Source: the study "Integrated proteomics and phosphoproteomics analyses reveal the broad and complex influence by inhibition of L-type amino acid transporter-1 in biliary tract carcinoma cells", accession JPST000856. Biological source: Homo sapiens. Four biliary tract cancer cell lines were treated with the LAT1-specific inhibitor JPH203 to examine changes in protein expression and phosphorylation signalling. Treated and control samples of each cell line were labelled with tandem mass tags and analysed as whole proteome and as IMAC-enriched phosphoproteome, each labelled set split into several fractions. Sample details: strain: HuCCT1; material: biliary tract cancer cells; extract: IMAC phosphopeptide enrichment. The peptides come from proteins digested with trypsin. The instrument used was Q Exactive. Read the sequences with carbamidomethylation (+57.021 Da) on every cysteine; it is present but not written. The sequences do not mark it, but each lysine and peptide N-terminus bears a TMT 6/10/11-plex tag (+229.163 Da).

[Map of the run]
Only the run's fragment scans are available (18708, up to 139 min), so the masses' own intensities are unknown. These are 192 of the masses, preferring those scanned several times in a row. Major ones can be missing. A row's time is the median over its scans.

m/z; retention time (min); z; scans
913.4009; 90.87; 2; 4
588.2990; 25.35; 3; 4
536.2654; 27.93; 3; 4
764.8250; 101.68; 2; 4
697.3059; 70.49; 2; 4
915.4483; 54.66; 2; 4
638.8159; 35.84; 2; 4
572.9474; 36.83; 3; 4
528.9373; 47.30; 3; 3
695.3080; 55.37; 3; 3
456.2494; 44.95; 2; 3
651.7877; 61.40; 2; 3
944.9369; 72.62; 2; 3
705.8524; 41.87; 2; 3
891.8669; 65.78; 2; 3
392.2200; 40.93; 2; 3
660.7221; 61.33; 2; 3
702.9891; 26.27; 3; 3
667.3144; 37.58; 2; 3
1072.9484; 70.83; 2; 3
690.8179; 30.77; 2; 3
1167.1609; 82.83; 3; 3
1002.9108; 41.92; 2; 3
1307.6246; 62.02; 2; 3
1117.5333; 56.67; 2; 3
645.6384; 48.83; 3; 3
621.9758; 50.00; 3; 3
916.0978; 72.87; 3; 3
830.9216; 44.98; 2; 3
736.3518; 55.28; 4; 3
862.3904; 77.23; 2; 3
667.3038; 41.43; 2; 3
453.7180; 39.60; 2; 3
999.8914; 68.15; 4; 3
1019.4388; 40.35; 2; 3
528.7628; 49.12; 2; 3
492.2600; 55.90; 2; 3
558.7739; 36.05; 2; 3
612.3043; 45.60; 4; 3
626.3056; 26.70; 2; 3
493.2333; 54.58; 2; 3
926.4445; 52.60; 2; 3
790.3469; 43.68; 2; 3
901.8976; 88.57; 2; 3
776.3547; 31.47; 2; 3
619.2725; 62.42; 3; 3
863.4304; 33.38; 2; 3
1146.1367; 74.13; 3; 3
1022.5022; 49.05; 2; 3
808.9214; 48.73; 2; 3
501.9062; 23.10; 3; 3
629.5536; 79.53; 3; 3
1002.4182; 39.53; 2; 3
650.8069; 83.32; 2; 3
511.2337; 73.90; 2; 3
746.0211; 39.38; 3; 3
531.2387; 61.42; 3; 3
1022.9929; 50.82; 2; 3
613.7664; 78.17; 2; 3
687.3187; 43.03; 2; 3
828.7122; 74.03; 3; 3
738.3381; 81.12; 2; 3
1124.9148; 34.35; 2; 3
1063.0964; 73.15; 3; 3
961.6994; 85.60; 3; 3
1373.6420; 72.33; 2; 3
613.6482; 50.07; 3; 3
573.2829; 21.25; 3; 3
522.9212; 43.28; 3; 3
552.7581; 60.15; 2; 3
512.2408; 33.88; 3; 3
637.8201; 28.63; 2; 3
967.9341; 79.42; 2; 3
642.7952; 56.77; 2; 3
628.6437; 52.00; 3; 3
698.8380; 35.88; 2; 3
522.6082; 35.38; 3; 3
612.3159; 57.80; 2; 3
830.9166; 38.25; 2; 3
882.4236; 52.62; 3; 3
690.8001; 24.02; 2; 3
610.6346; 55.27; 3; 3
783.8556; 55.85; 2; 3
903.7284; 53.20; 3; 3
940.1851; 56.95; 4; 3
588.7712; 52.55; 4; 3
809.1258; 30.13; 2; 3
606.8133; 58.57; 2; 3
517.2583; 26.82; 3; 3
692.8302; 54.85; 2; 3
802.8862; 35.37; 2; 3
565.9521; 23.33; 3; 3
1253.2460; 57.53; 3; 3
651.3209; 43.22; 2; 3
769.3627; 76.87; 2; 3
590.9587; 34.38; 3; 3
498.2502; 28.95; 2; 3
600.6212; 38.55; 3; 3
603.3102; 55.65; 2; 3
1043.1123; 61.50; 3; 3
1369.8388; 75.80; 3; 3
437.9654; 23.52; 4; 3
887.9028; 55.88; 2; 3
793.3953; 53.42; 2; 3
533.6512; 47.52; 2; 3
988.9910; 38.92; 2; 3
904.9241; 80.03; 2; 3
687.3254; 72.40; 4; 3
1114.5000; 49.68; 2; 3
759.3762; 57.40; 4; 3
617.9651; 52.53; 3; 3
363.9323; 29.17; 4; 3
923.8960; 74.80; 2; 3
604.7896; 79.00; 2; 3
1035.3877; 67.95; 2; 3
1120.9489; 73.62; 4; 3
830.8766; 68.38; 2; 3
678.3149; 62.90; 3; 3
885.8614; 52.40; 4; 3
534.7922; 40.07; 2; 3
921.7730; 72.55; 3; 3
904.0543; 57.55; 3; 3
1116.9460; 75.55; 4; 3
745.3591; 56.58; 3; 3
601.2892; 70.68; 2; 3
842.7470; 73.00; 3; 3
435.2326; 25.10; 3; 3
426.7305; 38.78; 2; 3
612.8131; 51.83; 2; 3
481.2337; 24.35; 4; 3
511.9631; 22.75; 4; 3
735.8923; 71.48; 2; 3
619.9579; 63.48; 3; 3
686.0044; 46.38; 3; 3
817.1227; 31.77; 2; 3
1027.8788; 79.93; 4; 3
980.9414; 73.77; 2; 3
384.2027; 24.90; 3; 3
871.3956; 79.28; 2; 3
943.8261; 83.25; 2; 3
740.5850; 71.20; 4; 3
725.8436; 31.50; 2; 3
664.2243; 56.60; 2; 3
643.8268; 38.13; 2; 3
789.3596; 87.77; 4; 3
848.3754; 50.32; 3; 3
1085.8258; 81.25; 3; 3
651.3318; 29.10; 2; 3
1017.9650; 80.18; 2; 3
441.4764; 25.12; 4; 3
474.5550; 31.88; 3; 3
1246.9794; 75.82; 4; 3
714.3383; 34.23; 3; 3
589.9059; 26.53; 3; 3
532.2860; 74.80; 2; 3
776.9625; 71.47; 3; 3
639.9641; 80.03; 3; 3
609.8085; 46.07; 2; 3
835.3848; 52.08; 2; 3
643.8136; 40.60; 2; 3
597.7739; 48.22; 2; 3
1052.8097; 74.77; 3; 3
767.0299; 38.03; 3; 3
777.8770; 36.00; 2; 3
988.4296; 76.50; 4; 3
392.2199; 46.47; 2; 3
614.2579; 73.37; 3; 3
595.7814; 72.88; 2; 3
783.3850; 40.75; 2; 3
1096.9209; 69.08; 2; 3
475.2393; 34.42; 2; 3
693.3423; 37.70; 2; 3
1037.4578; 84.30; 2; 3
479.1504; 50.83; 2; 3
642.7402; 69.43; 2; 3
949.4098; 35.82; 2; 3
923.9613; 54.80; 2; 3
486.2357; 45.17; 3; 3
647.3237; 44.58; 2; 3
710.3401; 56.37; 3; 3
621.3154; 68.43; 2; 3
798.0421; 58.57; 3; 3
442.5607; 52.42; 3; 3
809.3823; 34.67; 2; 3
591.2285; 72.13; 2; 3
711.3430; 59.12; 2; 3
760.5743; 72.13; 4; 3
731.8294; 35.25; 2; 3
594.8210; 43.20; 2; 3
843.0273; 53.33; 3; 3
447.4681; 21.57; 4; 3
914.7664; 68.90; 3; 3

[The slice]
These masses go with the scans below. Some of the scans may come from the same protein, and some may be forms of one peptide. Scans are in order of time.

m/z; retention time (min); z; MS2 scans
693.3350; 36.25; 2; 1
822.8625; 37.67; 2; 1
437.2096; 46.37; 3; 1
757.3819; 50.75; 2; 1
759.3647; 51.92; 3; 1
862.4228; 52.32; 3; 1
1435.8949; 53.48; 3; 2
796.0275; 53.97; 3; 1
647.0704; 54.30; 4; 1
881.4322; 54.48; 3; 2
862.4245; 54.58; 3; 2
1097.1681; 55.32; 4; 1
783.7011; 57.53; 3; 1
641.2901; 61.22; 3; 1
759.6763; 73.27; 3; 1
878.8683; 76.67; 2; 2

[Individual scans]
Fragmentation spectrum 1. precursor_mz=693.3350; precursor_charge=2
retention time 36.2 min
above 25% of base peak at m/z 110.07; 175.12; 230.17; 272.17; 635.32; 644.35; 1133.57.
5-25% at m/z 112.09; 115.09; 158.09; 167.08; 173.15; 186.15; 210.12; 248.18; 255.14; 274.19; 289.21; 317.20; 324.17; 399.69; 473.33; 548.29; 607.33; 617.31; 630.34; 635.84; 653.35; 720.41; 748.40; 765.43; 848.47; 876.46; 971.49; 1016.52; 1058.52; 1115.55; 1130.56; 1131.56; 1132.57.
Best candidate: SSSGSLQAS[Phospho]PR - firm
Source protein: Enhancer of mRNA-decapping protein 4 (EDC4, Q6P2E9)
Assigned peaks: 112.09 [Imm-R-NH3] | 158.09 [y1-NH3] | 175.12 [y1] | 230.17 [intact tag] | 255.14 [y2-NH3] | 272.17 [y2] | 289.21 [a1] | 317.20 [b1] | 548.29 [b4] | 607.33 [a5] | 617.31 [b5-H2O] | 635.32 [b5] | 644.35 [prec-H3PO4^2] | 720.41 [a6] | 748.40 [b6] | 848.47 [a7] | 876.46 [b7] | 971.49 [y10-H3PO4] | 1016.52 [b9-H3PO4]

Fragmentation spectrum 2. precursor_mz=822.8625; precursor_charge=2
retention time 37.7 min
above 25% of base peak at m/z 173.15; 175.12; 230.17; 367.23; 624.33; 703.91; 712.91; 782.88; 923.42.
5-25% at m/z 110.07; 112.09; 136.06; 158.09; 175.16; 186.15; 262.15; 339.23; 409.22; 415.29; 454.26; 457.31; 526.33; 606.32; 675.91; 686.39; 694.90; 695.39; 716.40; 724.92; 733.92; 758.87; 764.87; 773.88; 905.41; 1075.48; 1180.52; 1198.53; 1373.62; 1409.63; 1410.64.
Best candidate: HSST[Phospho]PNSSEFSR - good / HSS[Phospho]TPNSSEFSR - speculative
Source protein: Protein SREK1IP1 (SREK1IP1, Q8N9Q2)
Assigned peaks (best match): 110.07 [Imm-H] | 112.09 [Imm-R-NH3] | 158.09 [y1-NH3] | 175.12 [y1] | 230.17 [intact tag] | 262.15 [y2] | 339.23 [a1] | 367.23 [b1] | 409.22 [y3] | 454.26 [b2] | 624.33 [b4-H3PO4] | 773.88 [prec-H3PO4^2] | 905.41 [y8-H2O] | 923.42 [y8] | 1180.52 [y11-H3PO4]

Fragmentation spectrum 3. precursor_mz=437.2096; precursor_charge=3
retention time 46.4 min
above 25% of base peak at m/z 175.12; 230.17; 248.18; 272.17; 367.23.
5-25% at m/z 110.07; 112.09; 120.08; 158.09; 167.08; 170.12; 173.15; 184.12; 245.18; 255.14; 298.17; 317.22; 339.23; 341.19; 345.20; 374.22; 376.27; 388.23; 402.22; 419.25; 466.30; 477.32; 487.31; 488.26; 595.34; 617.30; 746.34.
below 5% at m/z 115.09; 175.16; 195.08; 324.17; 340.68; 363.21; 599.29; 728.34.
Best candidate: HVEEFS[Phospho]PR - firm
Source protein: DNA replication licensing factor MCM6 (MCM6, Q14566)
Assigned peaks: 110.07 [Imm-H] | 112.09 [Imm-R-NH3] | 120.08 [Imm-F] | 158.09 [y1-NH3] | 175.12 [y1] | 184.12 [b1^2] | 230.17 [intact tag] | 255.14 [y2-NH3] | 272.17 [y2] | 298.17 [b3^2] | 339.23 [a1] | 341.19 [y3-H3PO4] | 367.23 [b1] | 466.30 [b2] | 488.26 [y4-H3PO4] | 595.34 [b3] | 617.30 [y5-H3PO4] | 746.34 [y6-H3PO4]

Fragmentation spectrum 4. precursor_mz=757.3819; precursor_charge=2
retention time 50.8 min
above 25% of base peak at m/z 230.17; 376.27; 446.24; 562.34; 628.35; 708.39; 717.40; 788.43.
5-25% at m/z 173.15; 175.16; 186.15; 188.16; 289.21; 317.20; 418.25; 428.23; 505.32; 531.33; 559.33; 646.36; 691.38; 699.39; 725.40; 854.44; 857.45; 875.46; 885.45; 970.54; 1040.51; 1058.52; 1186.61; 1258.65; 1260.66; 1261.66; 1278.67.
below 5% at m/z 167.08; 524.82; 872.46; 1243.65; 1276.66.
Best candidate: SEIS[Phospho]PEGEK - firm
Source protein: Serine/threonine-protein kinase Nek1 (NEK1, Q96PY6)
Assigned peaks: 230.17 [intact tag] | 289.21 [a1] | 317.20 [b1] | 376.27 [y1] | 418.25 [a2] | 428.23 [b2-H2O] | 446.24 [b2] | 505.32 [y2] | 531.33 [a3] | 559.33 [b3] | 562.34 [y3] | 628.35 [b4-H3PO4] | 691.38 [y4] | 708.39 [prec-H3PO4^2] | 725.40 [b5-H3PO4] | 788.43 [y5] | 854.44 [b6-H3PO4] | 857.45 [y6-H3PO4] | 970.54 [y7-H3PO4] | 1040.51 [b8-H3PO4]

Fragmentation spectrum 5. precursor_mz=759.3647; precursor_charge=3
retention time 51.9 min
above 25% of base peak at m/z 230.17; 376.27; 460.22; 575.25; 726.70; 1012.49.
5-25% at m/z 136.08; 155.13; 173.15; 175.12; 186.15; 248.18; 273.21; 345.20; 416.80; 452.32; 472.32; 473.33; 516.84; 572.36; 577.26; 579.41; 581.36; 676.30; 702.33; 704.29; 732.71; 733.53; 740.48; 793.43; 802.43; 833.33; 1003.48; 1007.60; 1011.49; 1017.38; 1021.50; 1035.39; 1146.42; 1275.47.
Best candidate: DDDEES[Phospho]DEEAVKK - firm
Source protein: U4/U6 small nuclear ribonucleoprotein Prp3 (PRPF3, O43395)
Assigned peaks: 230.17 [intact tag] | 345.20 [b1] | 376.27 [y1] | 416.80 [y3^2] | 452.32 [y4^2] | 460.22 [b2] | 516.84 [y5^2] | 572.36 [y6-H2O^2] | 575.25 [b3] | 581.36 [y6^2] | 676.30 [a4] | 704.29 [b4] | 726.70 [prec-H3PO4^3] | 733.53 [y2] | 802.43 [y10-H3PO4^2] | 833.33 [b5] | 1017.38 [b7-H3PO4] | 1146.42 [b8-H3PO4] | 1275.47 [b9-H3PO4]

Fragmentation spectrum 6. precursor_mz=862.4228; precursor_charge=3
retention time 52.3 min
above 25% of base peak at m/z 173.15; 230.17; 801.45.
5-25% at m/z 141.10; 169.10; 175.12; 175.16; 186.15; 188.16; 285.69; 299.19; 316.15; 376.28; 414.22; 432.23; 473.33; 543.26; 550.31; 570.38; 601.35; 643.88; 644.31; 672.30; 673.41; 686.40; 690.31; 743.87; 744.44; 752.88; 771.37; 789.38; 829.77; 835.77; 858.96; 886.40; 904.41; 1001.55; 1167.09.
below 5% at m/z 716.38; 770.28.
Best candidate: S[Phospho]DEEVDGKADGAEAKPAE - firm
Source protein: Myosin-9 (MYH9, P35579)
Assigned peaks: 230.17 [intact tag] | 316.15 [y3] | 414.22 [b2-H3PO4] | 543.26 [b3-H3PO4] | 601.35 [internal-DGKA] | 672.30 [b4-H3PO4] | 673.41 [y4] | 743.87 [b10-H3PO4^2] | 744.44 [y5] | 770.28 [b4] | 771.37 [b5-H3PO4] | 801.45 [y12^2] | 829.77 [prec-H3PO4^3] | 858.96 [y13^2] | 886.40 [b6-H3PO4] | 1001.55 [y8]

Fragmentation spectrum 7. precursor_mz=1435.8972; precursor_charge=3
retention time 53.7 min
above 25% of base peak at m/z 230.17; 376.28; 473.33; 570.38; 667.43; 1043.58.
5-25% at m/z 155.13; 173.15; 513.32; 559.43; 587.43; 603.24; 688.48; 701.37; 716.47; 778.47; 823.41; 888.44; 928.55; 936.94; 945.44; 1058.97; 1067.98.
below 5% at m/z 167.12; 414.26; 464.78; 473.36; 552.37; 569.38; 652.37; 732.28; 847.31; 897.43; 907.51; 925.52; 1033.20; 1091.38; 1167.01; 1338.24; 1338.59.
Best candidate: KEPDDSRDEDEDEDES[Phospho]S[Phospho]EEDS[Phospho]EDEEPPPK - fair
Source protein: Heterochromatin protein 1-binding protein 3 (HP1BP3, Q5SSJ5), if the peptide is right
Assigned peaks: 230.17 [intact tag] | 376.28 [y1] | 464.78 [b4^2] | 473.33 [y2] | 552.37 [y3-H2O] | 559.43 [a1] | 570.38 [y3] | 587.43 [b1] | 667.43 [y4] | 688.48 [a2] | 701.37 [b8^2] | 716.47 [b2] | 778.47 [y5-H2O] | 823.41 [b10^2] | 907.51 [y6-H2O] | 925.52 [y6] | 928.55 [b4] | 945.44 [b12^2] | 1043.58 [b5] | 1058.97 [b14-NH3^2]

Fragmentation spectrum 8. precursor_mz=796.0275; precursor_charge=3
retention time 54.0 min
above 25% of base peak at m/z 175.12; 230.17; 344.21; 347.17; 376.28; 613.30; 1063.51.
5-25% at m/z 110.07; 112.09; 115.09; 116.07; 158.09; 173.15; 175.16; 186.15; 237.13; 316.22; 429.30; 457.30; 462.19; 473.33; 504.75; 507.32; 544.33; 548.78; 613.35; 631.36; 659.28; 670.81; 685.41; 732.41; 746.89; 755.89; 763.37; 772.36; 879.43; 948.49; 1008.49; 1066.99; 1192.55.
Best candidate: NLSSTTDDEAPRLS[Phospho]QN[Deamidated]GDR - good
Source protein: Ladinin-1 (LAD1, O00515)
Assigned peaks: 112.09 [Imm-R-NH3] | 158.09 [y1-NH3] | 175.12 [y1] | 230.17 [intact tag] | 316.22 [a1] | 344.21 [b1] | 347.17 [y3] | 429.30 [a2] | 457.30 [b2] | 462.19 [y4] | 544.33 [b3] | 548.78 [y10-H3PO4^2] | 613.30 [y11-H3PO4^2] | 613.35 [b4-H2O] | 631.36 [b4] | 659.28 [y6-H3PO4] | 670.81 [y12-H3PO4^2] | 732.41 [b5] | 763.37 [prec-H3PO4^3] | 772.36 [y7-H3PO4] | 948.49 [b7] | 1063.51 [b8] | 1192.55 [b9]

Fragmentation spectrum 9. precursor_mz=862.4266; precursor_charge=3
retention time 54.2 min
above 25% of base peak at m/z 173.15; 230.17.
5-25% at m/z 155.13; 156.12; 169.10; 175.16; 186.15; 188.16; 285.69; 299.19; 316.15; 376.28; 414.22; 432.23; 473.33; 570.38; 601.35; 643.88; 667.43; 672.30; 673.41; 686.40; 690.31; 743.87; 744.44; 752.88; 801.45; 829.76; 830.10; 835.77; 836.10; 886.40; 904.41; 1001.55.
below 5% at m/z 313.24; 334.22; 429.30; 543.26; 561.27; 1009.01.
Same precursor as scan 6, but 2 min later. Recurring here: scan 6's y3, y4, y5, y8 and y12^2.
Best candidate: S[Phospho]DEEVDGKADGAEAKPAE - good
Source protein: Myosin-9 (MYH9, P35579)
Assigned peaks: 230.17 [intact tag] | 316.15 [y3] | 414.22 [b2-H3PO4] | 543.26 [b3-H3PO4] | 601.35 [internal-DGKA] | 672.30 [b4-H3PO4] | 673.41 [y4] | 743.87 [b10-H3PO4^2] | 744.44 [y5] | 801.45 [y12^2] | 829.76 [prec-H3PO4^3] | 830.10 [prec-H3PO4^3 iso1] | 886.40 [b6-H3PO4] | 1001.55 [y8]

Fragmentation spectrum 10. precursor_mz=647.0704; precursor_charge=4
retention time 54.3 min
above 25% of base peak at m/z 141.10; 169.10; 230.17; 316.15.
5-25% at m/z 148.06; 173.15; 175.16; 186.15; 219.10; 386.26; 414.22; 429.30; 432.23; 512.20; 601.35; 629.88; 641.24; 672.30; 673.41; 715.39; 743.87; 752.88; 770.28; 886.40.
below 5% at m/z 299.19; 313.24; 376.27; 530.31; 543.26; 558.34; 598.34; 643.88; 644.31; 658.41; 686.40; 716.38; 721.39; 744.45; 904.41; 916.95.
Same neutral mass as scan 9, in a different charge state and at about the same time. The peaks in common include that scan's y3, y4 and y5.
Best candidate: S[Phospho]DEEVDGKADGAEAKPAE - firm
Source protein: Myosin-9 (MYH9, P35579)
Assigned peaks: 148.06 [y1] | 219.10 [y2] | 230.17 [intact tag] | 316.15 [y3] | 414.22 [b2-H3PO4] | 512.20 [b2] | 530.31 [internal-DGK] | 543.26 [b3-H3PO4] | 558.34 [internal-EAK] | 601.35 [internal-DGKA] | 641.24 [b3] | 672.30 [b4-H3PO4] | 673.41 [y4] | 743.87 [b10-H3PO4^2] | 744.45 [y5] | 770.28 [b4] | 886.40 [b6-H3PO4]

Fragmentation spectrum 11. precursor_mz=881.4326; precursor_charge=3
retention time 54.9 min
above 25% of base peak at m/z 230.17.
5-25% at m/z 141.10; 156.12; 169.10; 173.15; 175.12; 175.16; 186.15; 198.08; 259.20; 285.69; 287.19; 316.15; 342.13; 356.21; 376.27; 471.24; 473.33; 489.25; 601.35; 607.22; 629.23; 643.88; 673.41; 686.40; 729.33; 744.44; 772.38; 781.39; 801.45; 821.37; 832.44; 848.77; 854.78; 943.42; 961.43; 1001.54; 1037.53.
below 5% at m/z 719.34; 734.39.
Compared with scan 9, the neutral mass is about 57.02 Da heavier. Recurring here: that scan's y3, y4, y5, y8 and y12^2.
Best candidate: GS[Phospho]DEEVDGKADGAEAKPAE - firm
Source protein: Myosin-9 (MYH9, P35579)
Assigned peaks: 230.17 [intact tag] | 259.20 [a1] | 287.19 [b1] | 316.15 [y3] | 356.21 [b2-H3PO4] | 471.24 [b3-H3PO4] | 601.35 [internal-DGKA] | 673.41 [y4] | 719.34 [b9-H2O^2] | 729.33 [b5-H3PO4] | 744.44 [y5] | 772.38 [b11-H3PO4^2] | 801.45 [y12^2] | 821.37 [b11^2] | 848.77 [prec-H3PO4^3] | 943.42 [b7-H3PO4] | 1001.54 [y8] | 1037.53 [y16^2]

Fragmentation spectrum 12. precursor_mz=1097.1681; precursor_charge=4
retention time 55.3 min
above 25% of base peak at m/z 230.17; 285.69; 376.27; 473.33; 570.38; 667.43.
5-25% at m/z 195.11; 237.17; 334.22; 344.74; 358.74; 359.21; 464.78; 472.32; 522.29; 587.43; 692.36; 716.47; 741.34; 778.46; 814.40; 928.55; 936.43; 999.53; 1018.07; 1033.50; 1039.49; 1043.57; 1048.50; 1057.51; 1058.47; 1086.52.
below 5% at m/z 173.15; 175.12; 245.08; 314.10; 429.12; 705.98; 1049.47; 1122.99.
Best candidate: KEPDDS[Phospho]RDEDEDEDES[Phospho]S[Phospho]EEDS[Phospho]EDEEPPPK - good
Source protein: Heterochromatin protein 1-binding protein 3 (HP1BP3, Q5SSJ5)
Assigned peaks: 195.11 [internal-PP] | 230.17 [intact tag] | 237.17 [y2^2] | 245.08 [internal-DE] | 285.69 [y3^2] | 334.22 [y4^2] | 358.74 [b2^2] | 376.27 [y1] | 464.78 [b4^2] | 473.33 [y2] | 522.29 [b5^2] | 570.38 [y3] | 587.43 [b1] | 667.43 [y4] | 692.36 [b8-H3PO4^2] | 716.47 [b2] | 778.46 [y5-H2O] | 814.40 [b10-H3PO4^2] | 928.55 [b4] | 936.43 [b12-H3PO4^2] | 1043.57 [b5] | 1058.47 [b14-H3PO4^2] | 1122.99 [b15-H3PO4^2]

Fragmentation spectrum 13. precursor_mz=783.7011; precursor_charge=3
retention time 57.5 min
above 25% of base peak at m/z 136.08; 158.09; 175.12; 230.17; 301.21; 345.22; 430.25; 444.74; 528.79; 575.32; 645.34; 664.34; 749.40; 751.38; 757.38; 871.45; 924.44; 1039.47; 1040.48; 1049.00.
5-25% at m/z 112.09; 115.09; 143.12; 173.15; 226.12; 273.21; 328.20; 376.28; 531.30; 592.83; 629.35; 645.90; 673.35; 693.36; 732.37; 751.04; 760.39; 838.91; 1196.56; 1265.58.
Best candidate: AETNSRVS[Phospho]GVDGYETEGIR - firm
Source protein: DNA replication licensing factor MCM6 (MCM6, Q14566)
Assigned peaks: 112.09 [Imm-R-NH3] | 136.08 [Imm-Y] | 158.09 [y1-NH3] | 175.12 [y1] | 230.17 [intact tag] | 273.21 [a1] | 301.21 [b1] | 328.20 [y3-NH3] | 345.22 [y3] | 430.25 [b2] | 444.74 [b6^2] | 528.79 [b8-H3PO4^2] | 531.30 [b3] | 575.32 [y5] | 645.34 [b4] | 664.34 [b11-H3PO4^2] | 732.37 [b5] | 751.04 [prec-H3PO4^3] | 838.91 [b14-H3PO4^2] | 871.45 [b6-NH3] | 924.44 [y8] | 1039.47 [y9] | 1040.48 [y9 iso1]

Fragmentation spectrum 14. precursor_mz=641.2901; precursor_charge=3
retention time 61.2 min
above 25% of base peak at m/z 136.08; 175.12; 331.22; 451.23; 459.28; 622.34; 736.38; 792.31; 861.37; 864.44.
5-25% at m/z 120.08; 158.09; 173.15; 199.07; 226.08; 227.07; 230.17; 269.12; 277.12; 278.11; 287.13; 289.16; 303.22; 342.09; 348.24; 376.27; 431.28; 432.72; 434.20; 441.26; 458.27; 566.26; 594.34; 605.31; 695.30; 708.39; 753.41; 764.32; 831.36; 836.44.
Best candidate: TQYNQVPS[Phospho]EDFER - firm
Source protein: Coxsackievirus and adenovirus receptor (CXADR, P78310)
Assigned peaks: 120.08 [Imm-F] | 136.08 [Imm-Y] | 158.09 [y1-NH3] | 175.12 [y1] | 230.17 [intact tag] | 277.12 [internal-FE] | 278.11 [internal-YN] | 287.13 [y2-NH3] | 303.22 [a1] | 331.22 [b1] | 431.28 [a2] | 434.20 [y3-NH3] | 441.26 [b2-H2O] | 451.23 [y3] | 459.28 [b2] | 566.26 [y4] | 594.34 [a3] | 605.31 [b3-NH3] | 622.34 [b3] | 695.30 [y5] | 708.39 [a4] | 736.38 [b4] | 764.32 [y6-H3PO4] | 836.44 [a5] | 861.37 [y7-H3PO4] | 864.44 [b5]

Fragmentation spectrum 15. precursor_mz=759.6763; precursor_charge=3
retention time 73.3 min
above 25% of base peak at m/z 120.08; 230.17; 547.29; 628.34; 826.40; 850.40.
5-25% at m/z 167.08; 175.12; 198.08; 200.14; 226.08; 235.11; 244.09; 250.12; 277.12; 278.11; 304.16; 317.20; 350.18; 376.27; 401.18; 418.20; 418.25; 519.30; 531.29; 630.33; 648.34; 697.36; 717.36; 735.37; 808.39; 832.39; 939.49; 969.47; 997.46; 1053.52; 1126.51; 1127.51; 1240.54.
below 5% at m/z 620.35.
Best candidate: STETSDFENIES[Phospho]PLNER - firm
Source protein: Ubiquitin carboxyl-terminal hydrolase 47 (USP47, Q96K76)
Assigned peaks: 120.08 [Imm-F] | 175.12 [y1] | 226.08 [internal-EN-H2O] | 230.17 [intact tag] | 244.09 [internal-EN] | 277.12 [internal-FE] | 304.16 [y2] | 317.20 [b1] | 401.18 [y3-NH3] | 418.20 [y3] | 418.25 [b2] | 519.30 [a3] | 531.29 [y4] | 547.29 [b3] | 620.35 [a4] | 628.34 [y5] | 630.33 [b4-H2O] | 648.34 [b4] | 697.36 [y6-H3PO4] | 717.36 [b5-H2O] | 735.37 [b5] | 826.40 [y7-H3PO4] | 832.39 [b6-H2O] | 850.40 [b6] | 939.49 [y8-H3PO4] | 969.47 [a7] | 997.46 [b7] | 1053.52 [y9-H3PO4] | 1126.51 [b8] | 1127.51 [b8 iso1] | 1240.54 [b9]

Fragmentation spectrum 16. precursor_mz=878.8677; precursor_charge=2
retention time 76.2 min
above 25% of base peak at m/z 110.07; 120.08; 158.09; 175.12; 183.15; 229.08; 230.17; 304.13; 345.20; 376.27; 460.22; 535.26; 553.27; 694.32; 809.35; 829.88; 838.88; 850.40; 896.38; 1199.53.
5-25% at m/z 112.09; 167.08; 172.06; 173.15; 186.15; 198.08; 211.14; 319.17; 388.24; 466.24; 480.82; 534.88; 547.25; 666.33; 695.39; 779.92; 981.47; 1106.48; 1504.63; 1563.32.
Best candidate: DDSFDSLDS[Phospho]FGSR - fair / DDSFDS[Phospho]LDSFGSR - speculative
Source protein: LIM and calponin homology domains-containing protein 1 (LIMCH1, Q9UPQ0)
Assigned peaks (best match): 112.09 [Imm-R-NH3] | 120.08 [Imm-F] | 158.09 [y1-NH3] | 175.12 [y1] | 230.17 [intact tag] | 319.17 [y3] | 345.20 [b1] | 460.22 [b2] | 466.24 [y4] | 535.26 [y5-H3PO4] | 547.25 [b3] | 666.33 [a4] | 694.32 [b4] | 809.35 [b5] | 829.88 [prec-H3PO4^2] | 850.40 [y8-H3PO4] | 896.38 [b6] | 1106.48 [b8-H2O] | 1199.53 [y11-H3PO4]

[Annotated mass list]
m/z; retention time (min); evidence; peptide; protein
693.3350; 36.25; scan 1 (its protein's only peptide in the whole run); SSSGSLQAS[Phospho]PR; EDC4 (rests on one peptide)
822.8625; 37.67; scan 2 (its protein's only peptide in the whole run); HSST[Phospho]PNSSEFSR (site uncertain); SREK1IP1 (rests on one peptide)
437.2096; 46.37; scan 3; HVEEFS[Phospho]PR; MCM6
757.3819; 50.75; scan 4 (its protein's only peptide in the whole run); SEIS[Phospho]PEGEK; NEK1 (rests on one peptide)
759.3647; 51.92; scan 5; DDDEES[Phospho]DEEAVKK; PRPF3
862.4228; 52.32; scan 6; S[Phospho]DEEVDGKADGAEAKPAE; MYH9
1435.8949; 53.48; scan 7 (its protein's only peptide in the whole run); KEPDDSRDEDEDEDES[Phospho]S[Phospho]EEDS[Phospho]EDEEPPPK (uncertain); HP1BP3, if the peptide is right (rests on one peptide)
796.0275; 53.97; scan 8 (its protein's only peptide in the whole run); NLSSTTDDEAPRLS[Phospho]QN[Deamidated]GDR; LAD1 (rests on one peptide)
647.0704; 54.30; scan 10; S[Phospho]DEEVDGKADGAEAKPAE; MYH9
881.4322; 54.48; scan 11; GS[Phospho]DEEVDGKADGAEAKPAE; MYH9
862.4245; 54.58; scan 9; S[Phospho]DEEVDGKADGAEAKPAE; MYH9
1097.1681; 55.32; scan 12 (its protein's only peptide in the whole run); KEPDDS[Phospho]RDEDEDEDES[Phospho]S[Phospho]EEDS[Phospho]EDEEPPPK; HP1BP3 (rests on one peptide)
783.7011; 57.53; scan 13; AETNSRVS[Phospho]GVDGYETEGIR; MCM6
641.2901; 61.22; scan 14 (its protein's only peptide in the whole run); TQYNQVPS[Phospho]EDFER; CXADR (rests on one peptide)
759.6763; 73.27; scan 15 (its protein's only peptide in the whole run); STETSDFENIES[Phospho]PLNER; USP47 (rests on one peptide)
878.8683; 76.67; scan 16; DDSFDSLDS[Phospho]FGSR (site uncertain); LIMCH1

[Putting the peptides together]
- Scans 3 and 13: 2 peptides of DNA replication licensing factor MCM6 (MCM6, Q14566). These scans cover residues 264-282 and 408-415 of its 821 residues.
- Scans 6, 9, 10 and 11: 2 peptides of Myosin-9 (MYH9, P35579). These scans cover residues 1942-1960 of its 1960 residues.